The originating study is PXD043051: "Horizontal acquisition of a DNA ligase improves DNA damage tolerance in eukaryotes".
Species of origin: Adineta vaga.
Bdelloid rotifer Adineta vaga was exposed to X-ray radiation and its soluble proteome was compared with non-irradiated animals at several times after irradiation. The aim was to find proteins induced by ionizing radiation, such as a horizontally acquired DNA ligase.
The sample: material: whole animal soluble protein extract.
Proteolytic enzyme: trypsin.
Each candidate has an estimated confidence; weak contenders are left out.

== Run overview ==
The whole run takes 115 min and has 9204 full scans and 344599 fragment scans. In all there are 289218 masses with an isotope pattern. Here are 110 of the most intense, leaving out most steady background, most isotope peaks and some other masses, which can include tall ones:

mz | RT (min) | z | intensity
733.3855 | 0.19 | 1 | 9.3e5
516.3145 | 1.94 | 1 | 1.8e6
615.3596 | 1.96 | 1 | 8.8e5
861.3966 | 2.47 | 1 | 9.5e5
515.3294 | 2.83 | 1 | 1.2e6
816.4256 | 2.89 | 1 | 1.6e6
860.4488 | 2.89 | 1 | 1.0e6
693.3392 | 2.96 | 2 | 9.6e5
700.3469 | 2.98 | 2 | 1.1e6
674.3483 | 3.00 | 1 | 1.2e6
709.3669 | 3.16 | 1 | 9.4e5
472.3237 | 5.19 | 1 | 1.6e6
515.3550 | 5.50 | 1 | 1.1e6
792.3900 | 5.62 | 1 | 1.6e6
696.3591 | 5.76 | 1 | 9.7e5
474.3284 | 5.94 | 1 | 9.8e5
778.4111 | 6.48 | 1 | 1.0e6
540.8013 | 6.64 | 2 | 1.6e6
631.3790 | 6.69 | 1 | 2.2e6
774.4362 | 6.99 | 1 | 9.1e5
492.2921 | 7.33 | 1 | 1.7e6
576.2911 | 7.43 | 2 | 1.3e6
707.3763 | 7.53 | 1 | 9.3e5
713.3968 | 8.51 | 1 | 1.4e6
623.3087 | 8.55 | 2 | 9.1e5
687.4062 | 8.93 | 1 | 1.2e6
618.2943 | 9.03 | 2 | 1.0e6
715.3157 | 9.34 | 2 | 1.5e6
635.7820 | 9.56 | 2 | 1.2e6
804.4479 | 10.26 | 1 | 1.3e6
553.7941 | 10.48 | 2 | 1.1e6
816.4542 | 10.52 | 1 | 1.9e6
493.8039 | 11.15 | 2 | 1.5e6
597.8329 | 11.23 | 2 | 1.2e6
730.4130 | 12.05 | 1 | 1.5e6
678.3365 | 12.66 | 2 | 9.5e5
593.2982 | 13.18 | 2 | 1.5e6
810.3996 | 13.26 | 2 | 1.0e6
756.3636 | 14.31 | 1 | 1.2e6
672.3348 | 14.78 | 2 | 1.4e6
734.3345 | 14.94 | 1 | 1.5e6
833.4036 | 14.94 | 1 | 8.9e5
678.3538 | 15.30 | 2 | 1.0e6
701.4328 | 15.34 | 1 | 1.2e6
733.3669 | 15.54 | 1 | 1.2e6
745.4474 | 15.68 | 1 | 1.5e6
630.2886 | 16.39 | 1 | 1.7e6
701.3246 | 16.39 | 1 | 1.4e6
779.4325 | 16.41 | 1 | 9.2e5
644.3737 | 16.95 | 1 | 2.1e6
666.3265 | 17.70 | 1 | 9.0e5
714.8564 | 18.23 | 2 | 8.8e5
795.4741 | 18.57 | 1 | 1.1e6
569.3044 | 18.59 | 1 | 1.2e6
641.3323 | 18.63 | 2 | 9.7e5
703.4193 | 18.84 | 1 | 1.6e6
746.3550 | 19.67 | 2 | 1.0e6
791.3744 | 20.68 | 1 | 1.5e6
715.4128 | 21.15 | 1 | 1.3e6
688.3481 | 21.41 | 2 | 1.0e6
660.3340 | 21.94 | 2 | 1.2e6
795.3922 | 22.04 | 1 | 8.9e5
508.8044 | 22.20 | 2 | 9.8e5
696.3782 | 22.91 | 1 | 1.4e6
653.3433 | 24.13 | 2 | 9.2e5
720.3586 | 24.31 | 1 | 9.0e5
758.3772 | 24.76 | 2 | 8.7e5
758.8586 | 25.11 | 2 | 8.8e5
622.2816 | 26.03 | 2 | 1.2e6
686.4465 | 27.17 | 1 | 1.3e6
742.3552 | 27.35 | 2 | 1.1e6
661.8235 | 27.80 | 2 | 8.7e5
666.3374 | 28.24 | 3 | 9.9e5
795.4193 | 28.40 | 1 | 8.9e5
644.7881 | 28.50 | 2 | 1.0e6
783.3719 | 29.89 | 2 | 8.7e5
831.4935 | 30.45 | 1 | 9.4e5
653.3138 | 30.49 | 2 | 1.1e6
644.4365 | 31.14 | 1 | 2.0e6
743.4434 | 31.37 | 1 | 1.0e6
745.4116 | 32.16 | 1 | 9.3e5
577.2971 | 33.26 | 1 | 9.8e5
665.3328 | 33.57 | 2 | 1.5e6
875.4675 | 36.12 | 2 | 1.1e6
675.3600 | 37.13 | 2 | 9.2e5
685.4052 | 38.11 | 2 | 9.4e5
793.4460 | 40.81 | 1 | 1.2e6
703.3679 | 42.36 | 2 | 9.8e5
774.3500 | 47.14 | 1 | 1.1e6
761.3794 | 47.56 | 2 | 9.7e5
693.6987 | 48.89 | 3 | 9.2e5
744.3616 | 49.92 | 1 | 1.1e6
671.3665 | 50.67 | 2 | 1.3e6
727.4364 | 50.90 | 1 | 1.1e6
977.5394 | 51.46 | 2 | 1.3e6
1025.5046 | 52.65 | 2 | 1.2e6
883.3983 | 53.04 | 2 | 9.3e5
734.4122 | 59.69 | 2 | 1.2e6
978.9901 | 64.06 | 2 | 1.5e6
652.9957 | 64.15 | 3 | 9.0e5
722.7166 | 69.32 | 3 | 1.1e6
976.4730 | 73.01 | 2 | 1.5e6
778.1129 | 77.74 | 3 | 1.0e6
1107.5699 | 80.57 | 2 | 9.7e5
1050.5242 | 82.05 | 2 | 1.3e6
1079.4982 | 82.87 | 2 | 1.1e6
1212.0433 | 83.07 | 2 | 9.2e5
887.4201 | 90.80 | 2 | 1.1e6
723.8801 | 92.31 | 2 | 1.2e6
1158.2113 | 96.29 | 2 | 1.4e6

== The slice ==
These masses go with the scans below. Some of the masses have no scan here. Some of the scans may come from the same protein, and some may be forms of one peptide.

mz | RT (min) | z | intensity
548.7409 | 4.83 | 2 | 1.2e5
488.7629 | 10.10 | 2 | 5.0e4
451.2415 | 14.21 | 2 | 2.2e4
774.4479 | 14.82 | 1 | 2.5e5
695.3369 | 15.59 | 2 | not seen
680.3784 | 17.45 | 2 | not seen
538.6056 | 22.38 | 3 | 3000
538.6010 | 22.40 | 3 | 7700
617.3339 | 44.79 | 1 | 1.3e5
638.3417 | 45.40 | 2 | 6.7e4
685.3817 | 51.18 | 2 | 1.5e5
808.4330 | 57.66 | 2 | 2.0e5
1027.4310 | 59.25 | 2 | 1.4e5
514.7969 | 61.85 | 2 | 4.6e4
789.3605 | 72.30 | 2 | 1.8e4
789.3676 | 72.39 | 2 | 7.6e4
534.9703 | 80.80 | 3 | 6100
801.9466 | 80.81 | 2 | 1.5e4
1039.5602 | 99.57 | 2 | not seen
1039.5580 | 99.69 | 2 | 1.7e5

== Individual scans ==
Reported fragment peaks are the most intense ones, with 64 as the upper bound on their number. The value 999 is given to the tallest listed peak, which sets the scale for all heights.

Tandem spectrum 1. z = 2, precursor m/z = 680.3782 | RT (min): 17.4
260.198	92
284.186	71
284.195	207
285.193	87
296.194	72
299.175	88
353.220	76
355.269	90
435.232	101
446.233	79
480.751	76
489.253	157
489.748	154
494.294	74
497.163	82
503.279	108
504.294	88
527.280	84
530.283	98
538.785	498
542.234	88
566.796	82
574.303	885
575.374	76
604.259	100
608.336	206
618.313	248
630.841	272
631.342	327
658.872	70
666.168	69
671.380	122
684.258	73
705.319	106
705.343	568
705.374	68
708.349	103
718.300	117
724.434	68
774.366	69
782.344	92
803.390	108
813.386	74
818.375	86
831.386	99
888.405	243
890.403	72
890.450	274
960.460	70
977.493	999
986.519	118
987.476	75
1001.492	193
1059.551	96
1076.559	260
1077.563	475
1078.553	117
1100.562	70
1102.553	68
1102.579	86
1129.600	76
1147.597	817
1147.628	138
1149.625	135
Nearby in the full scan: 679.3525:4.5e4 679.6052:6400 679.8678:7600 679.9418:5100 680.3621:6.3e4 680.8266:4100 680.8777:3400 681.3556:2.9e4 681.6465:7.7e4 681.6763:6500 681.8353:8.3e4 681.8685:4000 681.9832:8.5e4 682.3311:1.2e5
Hits:
1) VIAVSK(+57.02)SDENLK 0.90
Source protein: L-xylulose reductase (JYZ213_LOCUS11070, A0A814AAK6, Adineta steineri)
Identified fragments:
ion	m/z
y2	260.198
y4	503.279
y5	618.313
y6	705.343
y7	890.450
y8	977.493
y8^2	489.253
y9	1076.559
y9^2	538.785
y10	1147.597
y10^2	574.303
y11^2	630.841
b3	284.195
b9	986.519
b10	1100.562
y8-NH3	960.460
y10-H2O	1129.600
b7-H2O	724.434
prec-H2O^2	671.380
y11^2 13C	631.342

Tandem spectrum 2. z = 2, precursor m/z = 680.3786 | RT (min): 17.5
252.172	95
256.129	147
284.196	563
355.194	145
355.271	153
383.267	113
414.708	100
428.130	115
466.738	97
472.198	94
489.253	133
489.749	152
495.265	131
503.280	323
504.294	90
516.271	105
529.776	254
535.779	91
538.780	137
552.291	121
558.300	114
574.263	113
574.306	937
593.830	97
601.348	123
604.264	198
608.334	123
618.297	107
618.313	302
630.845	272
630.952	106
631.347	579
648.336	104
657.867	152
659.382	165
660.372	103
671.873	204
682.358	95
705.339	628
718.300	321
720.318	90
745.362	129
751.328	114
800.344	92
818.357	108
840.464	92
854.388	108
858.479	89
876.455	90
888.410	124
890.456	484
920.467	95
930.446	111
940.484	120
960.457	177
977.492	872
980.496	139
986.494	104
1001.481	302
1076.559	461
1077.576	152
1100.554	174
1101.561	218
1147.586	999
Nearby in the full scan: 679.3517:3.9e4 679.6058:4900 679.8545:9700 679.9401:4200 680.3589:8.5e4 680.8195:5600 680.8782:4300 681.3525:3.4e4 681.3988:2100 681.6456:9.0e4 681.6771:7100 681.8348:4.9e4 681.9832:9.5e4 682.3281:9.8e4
The same precursor as scan 1 and at about the same time. Shared peaks include that scan's y7, y8, y8^2, y9, y9^2, y10, y10^2 and y11^2.
Hits:
1) VIAVSK(+57.02)SDENLK 0.90
Source protein: L-xylulose reductase (JYZ213_LOCUS11070, A0A814AAK6, Adineta steineri)
Identified fragments:
ion	m/z
y4	503.280
y5	618.313
y6	705.339
y7	890.456
y8	977.492
y8^2	489.253
y9	1076.559
y9^2	538.780
y10	1147.586
y10^2	574.306
y11^2	630.845
b3	284.196
b4	383.267
b10	1100.554
y8-NH3	960.457
y9-H2O^2	529.776
a4	355.271
prec-NH3^2	671.873
b10 13C	1101.561

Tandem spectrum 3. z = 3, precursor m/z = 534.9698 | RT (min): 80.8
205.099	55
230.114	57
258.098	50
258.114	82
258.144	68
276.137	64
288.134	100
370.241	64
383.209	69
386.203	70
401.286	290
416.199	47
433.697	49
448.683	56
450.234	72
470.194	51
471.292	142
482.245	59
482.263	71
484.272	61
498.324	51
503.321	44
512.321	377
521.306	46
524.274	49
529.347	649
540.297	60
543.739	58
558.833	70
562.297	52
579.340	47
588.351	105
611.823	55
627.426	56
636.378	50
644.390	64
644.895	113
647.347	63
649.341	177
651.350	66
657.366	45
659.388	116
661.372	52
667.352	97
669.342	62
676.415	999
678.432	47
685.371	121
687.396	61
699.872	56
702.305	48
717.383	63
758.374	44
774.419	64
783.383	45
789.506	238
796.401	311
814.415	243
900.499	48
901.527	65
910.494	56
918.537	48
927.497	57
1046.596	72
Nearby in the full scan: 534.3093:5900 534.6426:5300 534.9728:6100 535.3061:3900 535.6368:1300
Hits:
1) EWIKQEIFQLLR 0.99
Source protein: Enhancer of rudimentary homolog (BJG266_LOCUS26720, A0A814VHE4, Adineta steineri)
Identified fragments:
ion	m/z
y3	401.286
y4	529.347
y5	676.415
y6	789.506
y7	918.537
y8	1046.596
y10^2	644.390
b5	685.371
b6	814.415
b7	927.497
y4-NH3	512.321
y5-NH3	659.388
y7-NH3	901.527
y9-NH3^2	579.340
b5-H2O	667.352
b6-H2O	796.401
b10-H2O^2	649.341
a2	288.134
int(FQ)	276.137
int(KQE)	386.203

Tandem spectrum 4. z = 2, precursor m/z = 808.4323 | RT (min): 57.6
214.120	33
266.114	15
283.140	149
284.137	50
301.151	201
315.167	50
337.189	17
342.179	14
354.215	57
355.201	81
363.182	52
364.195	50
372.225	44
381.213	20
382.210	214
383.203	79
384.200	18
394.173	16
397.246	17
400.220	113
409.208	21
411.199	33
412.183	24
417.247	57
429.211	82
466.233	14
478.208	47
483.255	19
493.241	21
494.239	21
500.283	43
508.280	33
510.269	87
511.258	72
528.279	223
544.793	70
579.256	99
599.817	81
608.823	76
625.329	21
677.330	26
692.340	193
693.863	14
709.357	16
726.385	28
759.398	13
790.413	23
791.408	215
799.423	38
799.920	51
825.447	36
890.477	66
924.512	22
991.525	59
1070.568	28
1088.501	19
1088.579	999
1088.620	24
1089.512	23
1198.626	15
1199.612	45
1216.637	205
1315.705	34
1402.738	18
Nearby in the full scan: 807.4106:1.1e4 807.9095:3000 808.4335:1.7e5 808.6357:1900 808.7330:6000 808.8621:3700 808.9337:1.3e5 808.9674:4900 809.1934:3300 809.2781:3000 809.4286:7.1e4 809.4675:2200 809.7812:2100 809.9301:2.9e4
Hits:
1) VNSVQPTVVLTDMGR 0.99
Source protein: L-xylulose reductase (JYZ213_LOCUS11070, A0A814AAK6, Adineta steineri)
Identified fragments:
ion	m/z
y3	363.182
y4	478.208
y5	579.256
y6	692.340
y7	791.408
y8	890.477
y9	991.525
y10	1088.579
y10^2	544.793
y11	1216.637
y11^2	608.823
y12	1315.705
y13	1402.738
b2	214.120
b3	301.151
b4	400.220
b5	528.279
b6	625.329
b7	726.385
b8	825.447
b9	924.512
y10-H2O	1070.568
y11-H2O	1198.626
y11-NH3	1199.612
y11-H2O^2	599.817
b3-H2O	283.140
b4-H2O	382.210
b5-H2O	510.269
b7-NH3	709.357
a4	372.225
a5	500.283
prec-H2O^2	799.423
prec-NH3^2	799.920
int(SVQ)	315.167
int(PTVV)	397.246
int(NSVQ)	429.211

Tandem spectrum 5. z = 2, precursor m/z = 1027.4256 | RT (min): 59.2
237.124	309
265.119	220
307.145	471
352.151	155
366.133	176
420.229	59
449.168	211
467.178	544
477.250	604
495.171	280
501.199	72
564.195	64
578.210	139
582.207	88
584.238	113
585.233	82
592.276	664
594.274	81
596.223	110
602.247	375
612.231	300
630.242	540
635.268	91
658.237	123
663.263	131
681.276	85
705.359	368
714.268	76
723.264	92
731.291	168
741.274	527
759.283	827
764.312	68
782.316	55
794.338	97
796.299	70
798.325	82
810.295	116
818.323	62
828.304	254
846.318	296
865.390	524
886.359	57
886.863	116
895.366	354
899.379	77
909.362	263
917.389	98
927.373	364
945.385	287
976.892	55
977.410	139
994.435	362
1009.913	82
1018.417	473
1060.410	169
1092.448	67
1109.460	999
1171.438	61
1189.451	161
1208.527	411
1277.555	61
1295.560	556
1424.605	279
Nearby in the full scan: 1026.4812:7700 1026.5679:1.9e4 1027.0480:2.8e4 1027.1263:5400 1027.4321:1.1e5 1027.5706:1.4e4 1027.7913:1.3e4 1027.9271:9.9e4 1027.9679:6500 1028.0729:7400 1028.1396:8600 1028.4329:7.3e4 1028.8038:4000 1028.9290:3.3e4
Hits:
1) TYSDYESVDEC(+57.02)LDGIC(+57.02)K 0.99
Source protein: Enhancer of rudimentary homolog (BJG266_LOCUS26720, A0A814VHE4, Adineta steineri)
Identified fragments:
ion	m/z
y2	307.145
y3	420.229
y4	477.250
y5	592.276
y6	705.359
y7	865.390
y8	994.435
y9	1109.460
y10	1208.527
y11	1295.560
y12	1424.605
y13^2	794.338
y15^2	895.366
y16^2	976.892
b2	265.119
b3	352.151
b4	467.178
b5	630.242
b6	759.283
b7	846.318
b8	945.385
b9	1060.410
b10	1189.451
y8-NH3	977.410
y11-H2O	1277.555
y15-H2O^2	886.359
y15-NH3^2	886.863
b4-H2O	449.168
b5-H2O	612.231
b6-H2O	741.274
b7-H2O	828.304
b8-H2O	927.373
b10-H2O	1171.438
a2	237.124
a5	602.247
a6	731.291
a7	818.323
a8	917.389
prec-H2O^2	1018.417
int(SDYE)	495.171

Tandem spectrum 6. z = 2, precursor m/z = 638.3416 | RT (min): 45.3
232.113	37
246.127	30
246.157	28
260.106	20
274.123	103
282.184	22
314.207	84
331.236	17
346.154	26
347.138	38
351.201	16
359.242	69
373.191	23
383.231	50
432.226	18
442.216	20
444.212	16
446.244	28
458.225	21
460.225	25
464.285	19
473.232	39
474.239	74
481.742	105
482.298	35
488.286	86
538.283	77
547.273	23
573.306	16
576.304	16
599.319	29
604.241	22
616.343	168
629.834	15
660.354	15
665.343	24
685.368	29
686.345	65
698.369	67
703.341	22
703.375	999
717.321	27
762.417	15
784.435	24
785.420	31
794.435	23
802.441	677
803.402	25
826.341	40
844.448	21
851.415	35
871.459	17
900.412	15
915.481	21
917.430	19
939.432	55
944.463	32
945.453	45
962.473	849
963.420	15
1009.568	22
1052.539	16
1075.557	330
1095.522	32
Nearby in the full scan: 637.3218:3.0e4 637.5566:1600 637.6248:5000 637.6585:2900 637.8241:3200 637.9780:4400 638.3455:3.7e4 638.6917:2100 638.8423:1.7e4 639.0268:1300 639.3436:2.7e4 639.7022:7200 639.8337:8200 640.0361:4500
Hits:
1) SIIC(+57.02)VSQEIAR 0.99
Source protein: L-xylulose reductase (JYZ213_LOCUS11070, A0A814AAK6, Adineta steineri)
Identified fragments:
ion	m/z
y2	246.157
y3	359.242
y4	488.286
y5	616.343
y6	703.375
y7	802.441
y8	962.473
y8^2	481.742
y9	1075.557
y9^2	538.283
b3	314.207
b4	474.239
b5	573.306
y5-NH3	599.319
y6-H2O	685.368
y6-NH3	686.345
y7-H2O	784.435
y7-NH3	785.420
y8-H2O	944.463
y8-NH3	945.453
y8-NH3^2	473.232
b8-NH3	900.412
a4	446.244
prec-NH3^2	629.834
int(C(+57.02)V-CO)	232.113
int(IC(+57.02)-CO)	246.127
int(C(+57.02)V)	260.106
int(IC(+57.02))	274.123
int(C(+57.02)VS)	347.138
int(IC(+57.02)V)	373.191
int(VSQE)	444.212
int(SQEI)	458.225
int(IC(+57.02)VS)	460.225

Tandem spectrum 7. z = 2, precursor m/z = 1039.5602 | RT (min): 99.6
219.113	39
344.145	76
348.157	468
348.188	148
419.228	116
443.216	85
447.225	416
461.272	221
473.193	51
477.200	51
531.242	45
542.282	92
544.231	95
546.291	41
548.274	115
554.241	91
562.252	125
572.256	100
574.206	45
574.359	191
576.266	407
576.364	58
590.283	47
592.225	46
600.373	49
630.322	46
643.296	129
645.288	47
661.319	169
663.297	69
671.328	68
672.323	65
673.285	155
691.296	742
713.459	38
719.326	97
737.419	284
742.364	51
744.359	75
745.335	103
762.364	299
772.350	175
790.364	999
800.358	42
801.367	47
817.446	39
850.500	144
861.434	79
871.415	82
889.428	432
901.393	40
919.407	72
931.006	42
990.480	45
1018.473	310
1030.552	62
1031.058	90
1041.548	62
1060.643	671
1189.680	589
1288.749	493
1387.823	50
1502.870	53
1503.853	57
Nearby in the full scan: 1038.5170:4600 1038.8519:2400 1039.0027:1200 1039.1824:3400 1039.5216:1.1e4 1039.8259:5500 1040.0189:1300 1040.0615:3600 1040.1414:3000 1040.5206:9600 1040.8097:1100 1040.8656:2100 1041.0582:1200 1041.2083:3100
Hits: not identified

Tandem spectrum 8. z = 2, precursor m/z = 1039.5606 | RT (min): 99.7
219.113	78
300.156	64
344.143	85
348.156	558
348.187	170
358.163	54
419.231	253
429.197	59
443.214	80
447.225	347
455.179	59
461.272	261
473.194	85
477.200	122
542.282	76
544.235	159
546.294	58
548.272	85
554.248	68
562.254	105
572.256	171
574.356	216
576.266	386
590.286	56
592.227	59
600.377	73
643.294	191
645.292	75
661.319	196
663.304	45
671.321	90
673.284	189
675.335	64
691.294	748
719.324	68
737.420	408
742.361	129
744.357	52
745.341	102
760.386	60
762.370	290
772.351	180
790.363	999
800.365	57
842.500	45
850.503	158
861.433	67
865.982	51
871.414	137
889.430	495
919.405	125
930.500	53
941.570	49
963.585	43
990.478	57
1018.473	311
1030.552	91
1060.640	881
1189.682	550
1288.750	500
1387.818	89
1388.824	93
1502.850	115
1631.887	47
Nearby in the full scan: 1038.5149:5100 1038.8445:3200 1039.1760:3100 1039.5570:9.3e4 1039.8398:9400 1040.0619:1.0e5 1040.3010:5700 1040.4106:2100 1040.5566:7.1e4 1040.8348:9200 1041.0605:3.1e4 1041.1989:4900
Hits: unassigned

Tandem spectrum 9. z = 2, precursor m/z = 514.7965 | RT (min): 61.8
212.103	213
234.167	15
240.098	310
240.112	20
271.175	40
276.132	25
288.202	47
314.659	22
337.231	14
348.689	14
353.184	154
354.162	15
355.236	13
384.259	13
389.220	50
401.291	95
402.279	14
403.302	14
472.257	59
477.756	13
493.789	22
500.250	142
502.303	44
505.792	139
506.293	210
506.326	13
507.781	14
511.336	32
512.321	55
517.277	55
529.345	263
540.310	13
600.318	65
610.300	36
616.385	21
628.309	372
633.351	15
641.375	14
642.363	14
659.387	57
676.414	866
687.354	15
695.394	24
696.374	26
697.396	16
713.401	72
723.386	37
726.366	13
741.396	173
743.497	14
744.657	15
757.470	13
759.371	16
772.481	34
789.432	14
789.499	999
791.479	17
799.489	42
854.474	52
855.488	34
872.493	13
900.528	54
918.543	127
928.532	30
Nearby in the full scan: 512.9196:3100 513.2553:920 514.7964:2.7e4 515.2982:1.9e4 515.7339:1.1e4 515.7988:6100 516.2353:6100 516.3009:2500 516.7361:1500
Compared with scan 3, the neutral mass is about 574.31 Da lighter. Recurring here: that scan's y3, y4, y5 and y6. Moved by the same mass: scan 3's b7 to 353.184 (b3 here).
Hits:
1) QE(-18.01)IFQLLR 0.70
Source protein: Enhancer of rudimentary homolog (BJG266_LOCUS26720, A0A814VHE4, Adineta steineri), if the peptide is right
Identified fragments:
ion	m/z
y2	288.202
y3	401.291
y4	529.345
y5	676.414
y6	789.499
y7	900.528
b2	240.098
b3	353.184
b4	500.250
b5	628.309
b6	741.396
b7	854.474
y2-NH3	271.175
y3-NH3	384.259
y4-H2O	511.336
y4-NH3	512.321
y5-NH3	659.387
b5-H2O	610.300
b6-H2O	723.386
a2	212.103
a4	472.257
a5	600.318
a6	713.401
prec-H2O^2	505.792
int(FQ)	276.132
int(QLL)	355.236
int(IFQ)	389.220
int(IFQL)	502.303

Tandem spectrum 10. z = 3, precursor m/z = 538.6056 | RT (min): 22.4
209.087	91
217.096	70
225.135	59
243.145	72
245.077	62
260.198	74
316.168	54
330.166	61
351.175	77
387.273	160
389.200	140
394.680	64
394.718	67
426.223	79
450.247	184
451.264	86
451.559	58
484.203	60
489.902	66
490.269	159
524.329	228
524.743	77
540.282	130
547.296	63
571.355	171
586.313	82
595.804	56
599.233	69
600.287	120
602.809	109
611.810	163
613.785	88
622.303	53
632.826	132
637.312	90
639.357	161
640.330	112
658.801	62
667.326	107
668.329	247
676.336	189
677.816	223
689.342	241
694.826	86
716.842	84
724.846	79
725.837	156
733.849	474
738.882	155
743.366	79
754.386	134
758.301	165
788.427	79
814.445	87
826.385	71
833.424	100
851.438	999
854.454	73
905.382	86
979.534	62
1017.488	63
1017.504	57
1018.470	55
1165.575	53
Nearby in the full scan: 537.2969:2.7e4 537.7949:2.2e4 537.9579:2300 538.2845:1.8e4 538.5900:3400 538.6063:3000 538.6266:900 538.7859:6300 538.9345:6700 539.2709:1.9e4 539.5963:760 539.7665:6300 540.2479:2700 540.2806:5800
Hits:
1) HVNVFNDDREQIK 0.99
Source protein: Uncharacterized protein (EDS130_LOCUS31719, A0A815FPZ6, Adineta ricciae)
Identified fragments:
ion	m/z
y2	260.198
y6	788.427
y6^2	394.718
y8	1017.504
y11^2	689.342
y12^2	738.882
b3	351.175
b4	450.247
b7	826.385
b10^2	613.785
b11^2	677.816
b12-NH3^2	725.837

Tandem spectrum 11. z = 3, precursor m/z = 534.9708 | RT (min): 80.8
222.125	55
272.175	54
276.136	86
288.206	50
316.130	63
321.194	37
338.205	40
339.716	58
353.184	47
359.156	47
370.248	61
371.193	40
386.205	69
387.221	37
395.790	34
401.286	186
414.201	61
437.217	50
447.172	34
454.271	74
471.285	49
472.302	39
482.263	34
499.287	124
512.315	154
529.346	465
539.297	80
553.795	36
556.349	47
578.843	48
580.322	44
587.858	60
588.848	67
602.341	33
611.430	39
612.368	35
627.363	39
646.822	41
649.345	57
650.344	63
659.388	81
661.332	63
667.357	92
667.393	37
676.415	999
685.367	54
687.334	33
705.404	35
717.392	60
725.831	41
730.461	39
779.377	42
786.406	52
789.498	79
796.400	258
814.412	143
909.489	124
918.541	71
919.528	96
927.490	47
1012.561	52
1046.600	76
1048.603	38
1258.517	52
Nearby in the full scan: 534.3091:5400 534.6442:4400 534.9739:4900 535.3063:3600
The same precursor as scan 3 and at about the same time. Recurring here: that scan's b6, b7, y3, y4, y5, y6, y7 and y8.
Hits:
1) EWIKQEIFQLLR 0.99
Source protein: Enhancer of rudimentary homolog (BJG266_LOCUS26720, A0A814VHE4, Adineta steineri)
Identified fragments:
ion	m/z
y2	288.206
y3	401.286
y4	529.346
y5	676.415
y6	789.498
y7	918.541
y8	1046.600
b2	316.130
b5	685.367
b6	814.412
b7	927.490
y4-NH3	512.315
y5-NH3	659.388
y9-H2O^2	578.843
b4-H2O	539.297
b5-H2O	667.357
b6-H2O	796.400
b7-H2O	909.489
b10-H2O^2	649.345
int(FQ)	276.136
int(QEI-H2O)	353.184
int(QEI)	371.193
int(KQE)	386.205
int(IKQE)	499.287

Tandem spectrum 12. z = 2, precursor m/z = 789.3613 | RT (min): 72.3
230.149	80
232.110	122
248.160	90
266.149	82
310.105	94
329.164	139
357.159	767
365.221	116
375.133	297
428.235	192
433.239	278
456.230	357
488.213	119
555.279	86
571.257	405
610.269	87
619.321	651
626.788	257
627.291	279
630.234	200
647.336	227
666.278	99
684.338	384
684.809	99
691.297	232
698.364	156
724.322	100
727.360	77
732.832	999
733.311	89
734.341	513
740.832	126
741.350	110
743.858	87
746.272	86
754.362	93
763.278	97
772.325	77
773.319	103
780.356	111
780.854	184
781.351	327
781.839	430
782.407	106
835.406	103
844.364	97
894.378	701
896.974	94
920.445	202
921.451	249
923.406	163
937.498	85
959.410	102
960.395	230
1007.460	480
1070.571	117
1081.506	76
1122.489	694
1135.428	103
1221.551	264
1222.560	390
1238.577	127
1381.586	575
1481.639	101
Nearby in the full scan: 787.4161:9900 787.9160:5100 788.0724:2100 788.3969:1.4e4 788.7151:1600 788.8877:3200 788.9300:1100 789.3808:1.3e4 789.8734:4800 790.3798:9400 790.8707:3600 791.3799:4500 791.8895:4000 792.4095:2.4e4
Hits:
1) PVC(+57.02)VDLC(+57.02)DWNATK 0.99
Source protein: L-xylulose reductase (JYZ213_LOCUS11070, A0A814AAK6, Adineta steineri)
Identified fragments:
ion	m/z
y2	248.160
y4	433.239
y5	619.321
y6	734.341
y7	894.378
y8	1007.460
y9	1122.489
y10	1221.551
y11	1381.586
y11^2	691.297
y12^2	740.832
b3	357.159
b4	456.230
b5	571.257
b6	684.338
b7	844.364
y2-H2O	230.149
a3	329.164
a4	428.235
prec-H2O^2	780.356
prec-NH3^2	780.854
int(C(+57.02)VD)	375.133
prec-NH3^2 13C	781.351
y10 13C	1222.560

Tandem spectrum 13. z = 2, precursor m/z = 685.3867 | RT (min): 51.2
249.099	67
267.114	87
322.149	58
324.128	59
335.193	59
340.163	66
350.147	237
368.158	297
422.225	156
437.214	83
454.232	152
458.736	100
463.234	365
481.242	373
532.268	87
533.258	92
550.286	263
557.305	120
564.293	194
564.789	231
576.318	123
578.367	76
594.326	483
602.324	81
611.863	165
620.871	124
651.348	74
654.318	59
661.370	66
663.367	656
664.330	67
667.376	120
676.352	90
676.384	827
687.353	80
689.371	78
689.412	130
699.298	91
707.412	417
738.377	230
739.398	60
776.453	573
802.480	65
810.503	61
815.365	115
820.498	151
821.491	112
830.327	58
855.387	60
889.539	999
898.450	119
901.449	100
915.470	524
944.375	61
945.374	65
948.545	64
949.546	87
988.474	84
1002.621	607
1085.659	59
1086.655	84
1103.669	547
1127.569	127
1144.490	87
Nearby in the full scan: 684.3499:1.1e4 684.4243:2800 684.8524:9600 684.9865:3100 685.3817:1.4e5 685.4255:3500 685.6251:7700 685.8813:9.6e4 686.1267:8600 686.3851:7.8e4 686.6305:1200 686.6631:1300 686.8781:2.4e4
Hits:
1) (+42.01)-SHTILLLQSTSK 0.99
Source protein: Enhancer of rudimentary homolog (BJG266_LOCUS26720, A0A814VHE4, Adineta steineri)
Identified fragments:
ion	m/z
y3	335.193
y4	422.225
y5	550.286
y6	663.367
y7	776.453
y8	889.539
y9	1002.621
y10	1103.669
y11^2	620.871
b3	368.158
b4	481.242
b5	594.326
b6	707.412
b7	820.498
b8	948.545
y5-H2O	532.268
y5-NH3	533.258
y10-H2O	1085.659
y11-H2O^2	611.863
b2-H2O	249.099
b3-H2O	350.147
b4-H2O	463.234
b5-H2O	576.318
b7-H2O	802.480
a3	340.163
prec-H2O^2	676.384

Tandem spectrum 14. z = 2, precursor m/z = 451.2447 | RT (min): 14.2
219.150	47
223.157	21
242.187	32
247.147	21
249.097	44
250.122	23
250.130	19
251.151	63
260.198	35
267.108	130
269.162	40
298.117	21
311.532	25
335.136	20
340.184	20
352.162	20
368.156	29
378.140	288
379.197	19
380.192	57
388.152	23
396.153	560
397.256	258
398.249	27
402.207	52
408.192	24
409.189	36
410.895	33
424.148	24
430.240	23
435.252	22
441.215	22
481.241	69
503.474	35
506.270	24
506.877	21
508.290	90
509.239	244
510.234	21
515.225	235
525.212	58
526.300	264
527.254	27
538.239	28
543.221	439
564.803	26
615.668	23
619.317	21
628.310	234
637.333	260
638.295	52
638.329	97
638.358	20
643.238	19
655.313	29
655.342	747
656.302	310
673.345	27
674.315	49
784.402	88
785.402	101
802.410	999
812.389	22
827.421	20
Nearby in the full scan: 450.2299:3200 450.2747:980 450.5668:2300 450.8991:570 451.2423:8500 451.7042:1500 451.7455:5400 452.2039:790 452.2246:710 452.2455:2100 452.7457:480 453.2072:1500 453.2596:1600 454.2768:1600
Hits:
1) VFEEHLK 0.90
Source protein: Enhancer of rudimentary homolog (BJG266_LOCUS26720, A0A814VHE4, Adineta steineri)
Identified fragments:
ion	m/z
y2	260.198
y3	397.256
y4	526.300
y5	655.342
y6	802.410
b2	247.147
y2-H2O	242.187
y4-H2O	508.290
y5-H2O	637.333
y6-H2O	784.402
a2	219.150
int(HL-CO)	223.157
int(EH-H2O)	249.097
int(HL)	251.151
int(EH)	267.108
int(EEH-H2O)	378.140
int(EHL)	380.192
int(EEH)	396.153
int(EEHL)	509.239
int(FEEH)	543.221

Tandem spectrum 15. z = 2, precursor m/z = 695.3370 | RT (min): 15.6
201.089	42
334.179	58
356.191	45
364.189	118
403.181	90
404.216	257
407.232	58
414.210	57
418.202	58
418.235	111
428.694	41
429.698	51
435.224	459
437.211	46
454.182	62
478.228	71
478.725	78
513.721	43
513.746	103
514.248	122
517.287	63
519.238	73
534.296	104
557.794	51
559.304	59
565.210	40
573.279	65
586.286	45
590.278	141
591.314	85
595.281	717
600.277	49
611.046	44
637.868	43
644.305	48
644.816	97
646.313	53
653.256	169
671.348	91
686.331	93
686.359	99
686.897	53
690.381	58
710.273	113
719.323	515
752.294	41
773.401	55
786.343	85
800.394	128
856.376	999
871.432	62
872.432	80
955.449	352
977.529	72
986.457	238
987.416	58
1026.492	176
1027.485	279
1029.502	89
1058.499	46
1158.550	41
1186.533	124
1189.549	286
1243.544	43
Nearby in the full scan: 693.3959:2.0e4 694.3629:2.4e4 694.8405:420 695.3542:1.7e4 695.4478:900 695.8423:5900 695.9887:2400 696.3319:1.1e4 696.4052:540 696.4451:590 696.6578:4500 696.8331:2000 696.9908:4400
Hits:
1) TVYAVHEADAEGK 0.99
Source protein: Uncharacterized protein (IZO911_LOCUS21101, A0A814LH86, Adineta steineri)
Identified fragments:
ion	m/z
y4	404.216
y5	519.238
y6	590.278
y7	719.323
y8	856.376
y8^2	428.694
y9	955.449
y9^2	478.228
y10	1026.492
y10^2	513.746
y11	1189.549
y11^2	595.281
y12^2	644.816
b3	364.189
b4	435.224
b5	534.296
b6	671.348
b7	800.394
b8	871.432
b9	986.457
b11	1186.533
b12	1243.544
a4	407.232
a11	1158.550
prec-H2O^2	686.331
int(EA)	201.089
y9^2 13C	478.725
y10^2 13C	514.248

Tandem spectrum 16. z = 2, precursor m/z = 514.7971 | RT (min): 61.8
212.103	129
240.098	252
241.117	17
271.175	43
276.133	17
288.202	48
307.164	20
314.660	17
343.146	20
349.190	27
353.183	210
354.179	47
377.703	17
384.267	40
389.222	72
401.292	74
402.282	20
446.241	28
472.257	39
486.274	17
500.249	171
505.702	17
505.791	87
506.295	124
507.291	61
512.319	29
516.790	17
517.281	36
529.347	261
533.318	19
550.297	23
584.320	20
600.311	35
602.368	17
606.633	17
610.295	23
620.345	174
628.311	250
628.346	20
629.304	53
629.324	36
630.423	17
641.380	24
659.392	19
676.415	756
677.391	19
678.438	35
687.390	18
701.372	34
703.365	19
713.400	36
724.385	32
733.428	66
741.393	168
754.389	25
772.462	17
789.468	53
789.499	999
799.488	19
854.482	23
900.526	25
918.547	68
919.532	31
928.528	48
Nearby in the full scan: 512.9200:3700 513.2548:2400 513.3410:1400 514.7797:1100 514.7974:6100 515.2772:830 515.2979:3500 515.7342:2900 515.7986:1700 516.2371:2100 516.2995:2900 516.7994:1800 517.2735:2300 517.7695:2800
Against scan 3, the neutral mass is about 574.31 Da lighter. Shared peaks include that scan's y3, y4, y5 and y6. Shifted by that mass: that scan's b7 to 353.183 (b3 here).
Hits:
1) QE(-18.01)IFQLLR 0.70
Source protein: Enhancer of rudimentary homolog (BJG266_LOCUS26720, A0A814VHE4, Adineta steineri), if the peptide is right
Identified fragments:
ion	m/z
y2	288.202
y3	401.292
y4	529.347
y5	676.415
y6	789.499
y7	900.526
b2	240.098
b3	353.183
b4	500.249
b5	628.311
b6	741.393
b7	854.482
y2-NH3	271.175
y3-NH3	384.267
y4-NH3	512.319
y5-NH3	659.392
y6-NH3	772.462
b5-H2O	610.295
a2	212.103
a4	472.257
a5	600.311
a6	713.400
prec-H2O^2	505.791
prec-NH3^2	506.295
int(FQ)	276.133

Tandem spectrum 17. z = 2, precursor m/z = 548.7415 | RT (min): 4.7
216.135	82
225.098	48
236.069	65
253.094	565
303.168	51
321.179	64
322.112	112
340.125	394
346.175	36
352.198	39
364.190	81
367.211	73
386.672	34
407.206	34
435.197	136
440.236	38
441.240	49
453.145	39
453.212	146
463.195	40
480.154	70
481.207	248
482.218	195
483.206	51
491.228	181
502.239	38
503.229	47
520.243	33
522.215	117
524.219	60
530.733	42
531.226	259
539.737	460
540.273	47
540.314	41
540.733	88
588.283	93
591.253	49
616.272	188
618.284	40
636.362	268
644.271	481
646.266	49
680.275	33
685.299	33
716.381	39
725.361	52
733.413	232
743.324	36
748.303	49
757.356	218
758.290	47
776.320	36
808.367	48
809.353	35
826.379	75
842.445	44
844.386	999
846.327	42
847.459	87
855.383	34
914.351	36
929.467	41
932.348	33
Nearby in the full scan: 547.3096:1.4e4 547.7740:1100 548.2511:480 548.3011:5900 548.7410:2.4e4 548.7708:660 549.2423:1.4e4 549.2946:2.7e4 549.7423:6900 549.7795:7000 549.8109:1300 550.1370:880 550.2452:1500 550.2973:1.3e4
Hits:
1) DHSIYC(+57.02)SSK 0.99
Source protein: a variant or close relative of L-xylulose reductase (JYZ213_LOCUS11070, A0A814AAK6, Adineta steineri)
Identified fragments:
ion	m/z
y3	321.179
y4	481.207
y5	644.271
y6	757.356
y7	844.386
y8^2	491.228
b2	253.094
b3	340.125
b4	453.212
b5	616.272
y2-H2O	216.135
y3-H2O	303.168
y4-H2O	463.195
y7-H2O	826.379
y8-H2O^2	482.218
b3-H2O	322.112
b4-H2O	435.197
b6-H2O	758.290
b8-H2O	932.348
a2	225.098
prec-H2O^2	539.737
int(SIYC(+57.02))	524.219

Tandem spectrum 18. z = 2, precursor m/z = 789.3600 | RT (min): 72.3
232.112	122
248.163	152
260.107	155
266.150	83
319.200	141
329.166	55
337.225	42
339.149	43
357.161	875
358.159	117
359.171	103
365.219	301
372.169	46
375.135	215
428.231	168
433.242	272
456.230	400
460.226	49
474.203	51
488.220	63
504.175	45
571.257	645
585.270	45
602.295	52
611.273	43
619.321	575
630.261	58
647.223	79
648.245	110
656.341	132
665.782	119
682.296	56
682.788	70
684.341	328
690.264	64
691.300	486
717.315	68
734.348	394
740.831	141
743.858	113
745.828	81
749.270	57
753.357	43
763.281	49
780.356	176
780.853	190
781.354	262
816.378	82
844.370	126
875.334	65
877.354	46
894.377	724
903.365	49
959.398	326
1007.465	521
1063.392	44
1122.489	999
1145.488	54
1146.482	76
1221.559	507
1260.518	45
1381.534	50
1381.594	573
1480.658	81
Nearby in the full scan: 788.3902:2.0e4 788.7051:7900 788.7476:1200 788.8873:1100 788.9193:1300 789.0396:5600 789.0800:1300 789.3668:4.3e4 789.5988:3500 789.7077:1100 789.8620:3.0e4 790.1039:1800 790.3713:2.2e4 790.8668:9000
The same precursor as scan 12 and at about the same time. The peaks in common include scan 12's y6, y7, y8, y9, y10, y11, y11^2 and y12^2.
Hits:
1) PVC(+57.02)VDLC(+57.02)DWNATK 0.99
Source protein: L-xylulose reductase (JYZ213_LOCUS11070, A0A814AAK6, Adineta steineri)
Identified fragments:
ion	m/z
y2	248.163
y3	319.200
y4	433.242
y5	619.321
y6	734.348
y7	894.377
y8	1007.465
y9	1122.489
y10	1221.559
y11	1381.594
y11^2	691.300
y12	1480.658
y12^2	740.831
b3	357.161
b4	456.230
b5	571.257
b6	684.341
b7	844.370
b8	959.398
b9	1145.488
y5-NH3	602.295
y6-NH3	717.315
y7-NH3	877.354
y11-H2O^2	682.296
y11-NH3^2	682.788
b3-H2O	339.149
a3	329.166
a4	428.231
a6	656.341
a7	816.378
prec-H2O^2	780.356
prec-NH3^2	780.853
int(VC(+57.02)-CO)	232.112
int(VC(+57.02))	260.107
int(WNA)	372.169
int(C(+57.02)VD)	375.135
int(VC(+57.02)VD)	474.203
int(C(+57.02)VDL)	488.220
int(DLC(+57.02)D)	504.175
prec-NH3^2 13C	781.354
b9 13C	1146.482

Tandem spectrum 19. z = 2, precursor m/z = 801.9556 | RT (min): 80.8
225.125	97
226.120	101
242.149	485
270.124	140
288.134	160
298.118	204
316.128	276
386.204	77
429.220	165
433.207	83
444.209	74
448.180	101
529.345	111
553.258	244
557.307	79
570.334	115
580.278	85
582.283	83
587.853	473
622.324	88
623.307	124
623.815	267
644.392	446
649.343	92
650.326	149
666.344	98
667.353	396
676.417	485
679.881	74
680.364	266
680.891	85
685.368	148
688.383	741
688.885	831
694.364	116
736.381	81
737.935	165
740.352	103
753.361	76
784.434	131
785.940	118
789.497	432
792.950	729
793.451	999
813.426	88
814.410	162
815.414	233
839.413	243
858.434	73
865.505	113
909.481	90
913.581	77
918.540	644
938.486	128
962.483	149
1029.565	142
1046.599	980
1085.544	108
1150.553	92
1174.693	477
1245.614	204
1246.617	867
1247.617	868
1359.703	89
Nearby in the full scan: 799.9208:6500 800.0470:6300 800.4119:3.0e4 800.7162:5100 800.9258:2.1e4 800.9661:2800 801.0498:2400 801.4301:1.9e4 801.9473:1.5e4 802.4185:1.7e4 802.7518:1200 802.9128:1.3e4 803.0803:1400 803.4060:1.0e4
The same neutral mass as scan 11, in a different charge state and at about the same time. The peaks in common include that scan's b2, b5, b6, y4, y5, y6, y7 and y8.
Hits:
1) EWIKQEIFQLLR 0.99
Source protein: Enhancer of rudimentary homolog (BJG266_LOCUS26720, A0A814VHE4, Adineta steineri)
Identified fragments:
ion	m/z
y4	529.345
y5	676.417
y6	789.497
y7	918.540
y8	1046.599
y9	1174.693
y9^2	587.853
y10^2	644.392
b2	316.128
b4	557.307
b5	685.368
b6	814.410
y8-NH3	1029.565
b2-H2O	298.118
b5-H2O	667.353
b7-H2O	909.481
a2	288.134
prec-H2O^2	792.950
int(QL)	242.149
int(KQE)	386.204
prec-H2O^2 13C	793.451

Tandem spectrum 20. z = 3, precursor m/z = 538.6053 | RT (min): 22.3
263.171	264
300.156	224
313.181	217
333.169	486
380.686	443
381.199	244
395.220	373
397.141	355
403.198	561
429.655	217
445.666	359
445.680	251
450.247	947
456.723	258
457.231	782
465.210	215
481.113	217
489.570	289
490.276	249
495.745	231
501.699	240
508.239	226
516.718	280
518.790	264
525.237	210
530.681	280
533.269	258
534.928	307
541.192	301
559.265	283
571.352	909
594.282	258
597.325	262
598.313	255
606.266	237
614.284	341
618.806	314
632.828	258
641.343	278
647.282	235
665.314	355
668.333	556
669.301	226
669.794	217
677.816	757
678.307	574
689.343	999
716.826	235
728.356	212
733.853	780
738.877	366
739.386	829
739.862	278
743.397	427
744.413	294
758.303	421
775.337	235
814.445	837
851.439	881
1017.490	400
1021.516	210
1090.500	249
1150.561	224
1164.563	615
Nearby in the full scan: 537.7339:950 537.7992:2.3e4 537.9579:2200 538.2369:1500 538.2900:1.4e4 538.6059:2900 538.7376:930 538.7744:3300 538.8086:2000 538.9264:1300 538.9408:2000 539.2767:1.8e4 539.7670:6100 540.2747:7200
Same precursor as scan 10 and at about the same time. Recurring here: scan 10's b4, b11^2, y8, y11^2 and y12^2.
Hits:
1) HVNVFNDDREQIK 0.90
Source protein: Uncharacterized protein (EDS130_LOCUS31719, A0A815FPZ6, Adineta ricciae)
Identified fragments:
ion	m/z
y8	1017.490
y9	1164.563
y11^2	689.343
y12^2	738.877
b4	450.247
b5	597.325
b11^2	677.816
b3-H2O	333.169
b11-NH3^2	669.301

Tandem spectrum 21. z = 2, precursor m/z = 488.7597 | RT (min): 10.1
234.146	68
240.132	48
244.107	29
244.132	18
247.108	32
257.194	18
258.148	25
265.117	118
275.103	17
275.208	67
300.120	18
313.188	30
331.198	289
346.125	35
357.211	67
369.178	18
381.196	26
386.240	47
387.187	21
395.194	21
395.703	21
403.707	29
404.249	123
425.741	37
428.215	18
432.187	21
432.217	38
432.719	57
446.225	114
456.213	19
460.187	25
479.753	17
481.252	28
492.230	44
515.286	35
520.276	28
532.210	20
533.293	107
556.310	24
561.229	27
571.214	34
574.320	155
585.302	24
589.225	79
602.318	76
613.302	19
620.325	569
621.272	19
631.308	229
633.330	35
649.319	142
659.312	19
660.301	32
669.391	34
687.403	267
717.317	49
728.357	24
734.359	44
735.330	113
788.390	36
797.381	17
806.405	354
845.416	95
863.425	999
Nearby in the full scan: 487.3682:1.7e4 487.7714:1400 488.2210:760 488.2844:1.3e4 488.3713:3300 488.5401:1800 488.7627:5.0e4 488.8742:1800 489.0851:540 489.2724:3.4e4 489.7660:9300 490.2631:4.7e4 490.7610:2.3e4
Hits:
1) IGWSEEKK 0.98
Source protein: L-xylulose reductase (JYZ213_LOCUS11070, A0A814AAK6, Adineta steineri)
Identified fragments:
ion	m/z
y2	275.208
y3	404.249
y4	533.293
y5	620.325
y6	806.405
y6^2	403.707
y7	863.425
y7^2	432.217
y3-H2O	386.240
y4-H2O	515.286
y4-H2O^2	258.148
y5-H2O	602.318
y6-H2O	788.390
y6-NH3^2	395.194
y7-H2O	845.416
prec-H2O^2	479.753
int(GW)	244.107
int(SEE)	346.125
int(EEK-H2O)	369.178
int(EEK)	387.187

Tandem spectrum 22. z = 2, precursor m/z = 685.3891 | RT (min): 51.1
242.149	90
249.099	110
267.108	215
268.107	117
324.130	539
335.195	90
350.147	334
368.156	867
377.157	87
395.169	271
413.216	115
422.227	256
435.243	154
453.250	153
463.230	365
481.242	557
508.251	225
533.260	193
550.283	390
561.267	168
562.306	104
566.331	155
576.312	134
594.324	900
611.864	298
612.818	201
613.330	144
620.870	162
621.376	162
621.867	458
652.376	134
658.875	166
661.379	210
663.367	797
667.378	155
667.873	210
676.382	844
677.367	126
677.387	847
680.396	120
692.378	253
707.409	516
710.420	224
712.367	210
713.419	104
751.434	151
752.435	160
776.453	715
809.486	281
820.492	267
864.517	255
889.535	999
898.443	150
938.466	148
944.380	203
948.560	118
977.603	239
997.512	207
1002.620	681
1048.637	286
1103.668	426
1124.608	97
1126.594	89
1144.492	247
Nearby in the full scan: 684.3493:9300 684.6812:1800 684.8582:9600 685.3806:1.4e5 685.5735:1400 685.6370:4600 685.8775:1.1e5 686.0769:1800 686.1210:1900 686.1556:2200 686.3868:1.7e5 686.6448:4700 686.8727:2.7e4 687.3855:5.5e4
Same precursor as scan 13 and at about the same time. Shared peaks include that scan's y4, y5, y6, y7, y8, y9, y10 and y11^2.
Hits:
1) (+42.01)-SHTILLLQSTSK 0.99
Source protein: Enhancer of rudimentary homolog (BJG266_LOCUS26720, A0A814VHE4, Adineta steineri)
Identified fragments:
ion	m/z
y3	335.195
y4	422.227
y5	550.283
y6	663.367
y7	776.453
y8	889.535
y9	1002.620
y10	1103.668
y11^2	620.870
b2	267.108
b3	368.156
b4	481.242
b5	594.324
b6	707.409
b7	820.492
b8	948.560
y5-NH3	533.260
y11-H2O^2	611.864
b2-H2O	249.099
b3-H2O	350.147
b4-H2O	463.230
b5-H2O	576.312
a5	566.331
prec-H2O^2	676.382
int(LQ)	242.149
y11^2 13C	621.376
Probably co-isolated: VFDAQVAIIEHK (2+, m/z 685.38): y3 413.216, b5 561.267, y6 710.420, y7 809.486

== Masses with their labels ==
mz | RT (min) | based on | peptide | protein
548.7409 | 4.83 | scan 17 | DHSIYC(+57.02)SSK | a variant or close relative of L-xylulose reductase (A0A814AAK6)
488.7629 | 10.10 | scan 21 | IGWSEEKK | L-xylulose reductase (A0A814AAK6)
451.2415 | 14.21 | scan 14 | VFEEHLK | Enhancer of rudimentary homolog (A0A814VHE4)
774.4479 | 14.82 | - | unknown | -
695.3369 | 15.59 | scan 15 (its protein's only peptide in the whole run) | TVYAVHEADAEGK | Uncharacterized protein (A0A814LH86) (rests on one peptide)
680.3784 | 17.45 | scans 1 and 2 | VIAVSK(+57.02)SDENLK | L-xylulose reductase (A0A814AAK6)
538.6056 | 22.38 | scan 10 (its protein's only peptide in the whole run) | HVNVFNDDREQIK | Uncharacterized protein (A0A815FPZ6) (rests on one peptide)
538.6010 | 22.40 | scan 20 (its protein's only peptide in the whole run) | HVNVFNDDREQIK | Uncharacterized protein (A0A815FPZ6) (rests on one peptide)
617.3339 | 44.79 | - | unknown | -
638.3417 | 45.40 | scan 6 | SIIC(+57.02)VSQEIAR | L-xylulose reductase (A0A814AAK6)
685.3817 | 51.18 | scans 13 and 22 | (+42.01)-SHTILLLQSTSK | Enhancer of rudimentary homolog (A0A814VHE4)
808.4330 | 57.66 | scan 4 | VNSVQPTVVLTDMGR | L-xylulose reductase (A0A814AAK6)
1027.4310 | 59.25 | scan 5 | TYSDYESVDEC(+57.02)LDGIC(+57.02)K | Enhancer of rudimentary homolog (A0A814VHE4)
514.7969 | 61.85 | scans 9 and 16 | QE(-18.01)IFQLLR (uncertain) | Enhancer of rudimentary homolog (A0A814VHE4), if the peptide is right
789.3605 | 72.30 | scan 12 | PVC(+57.02)VDLC(+57.02)DWNATK | L-xylulose reductase (A0A814AAK6)
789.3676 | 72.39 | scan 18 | PVC(+57.02)VDLC(+57.02)DWNATK | L-xylulose reductase (A0A814AAK6)
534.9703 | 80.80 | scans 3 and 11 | EWIKQEIFQLLR | Enhancer of rudimentary homolog (A0A814VHE4)
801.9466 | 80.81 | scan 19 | EWIKQEIFQLLR | Enhancer of rudimentary homolog (A0A814VHE4)
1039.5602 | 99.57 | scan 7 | unknown | -
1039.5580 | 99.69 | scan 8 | unknown | -

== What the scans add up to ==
- Scans 1, 2, 4, 6, 12, 17, 18 and 21: 6 peptides of L-xylulose reductase (JYZ213_LOCUS11070, A0A814AAK6, Adineta steineri) or of its close relatives.
- Scans 3, 5, 11, 13, 14, 19 and 22: 4 peptides of Enhancer of rudimentary homolog (BJG266_LOCUS26720, A0A814VHE4, Adineta steineri). These scans cover residues 2-13, 18-41 and 85-96 of its 103 residues. Scans 9 and 16 may belong here too.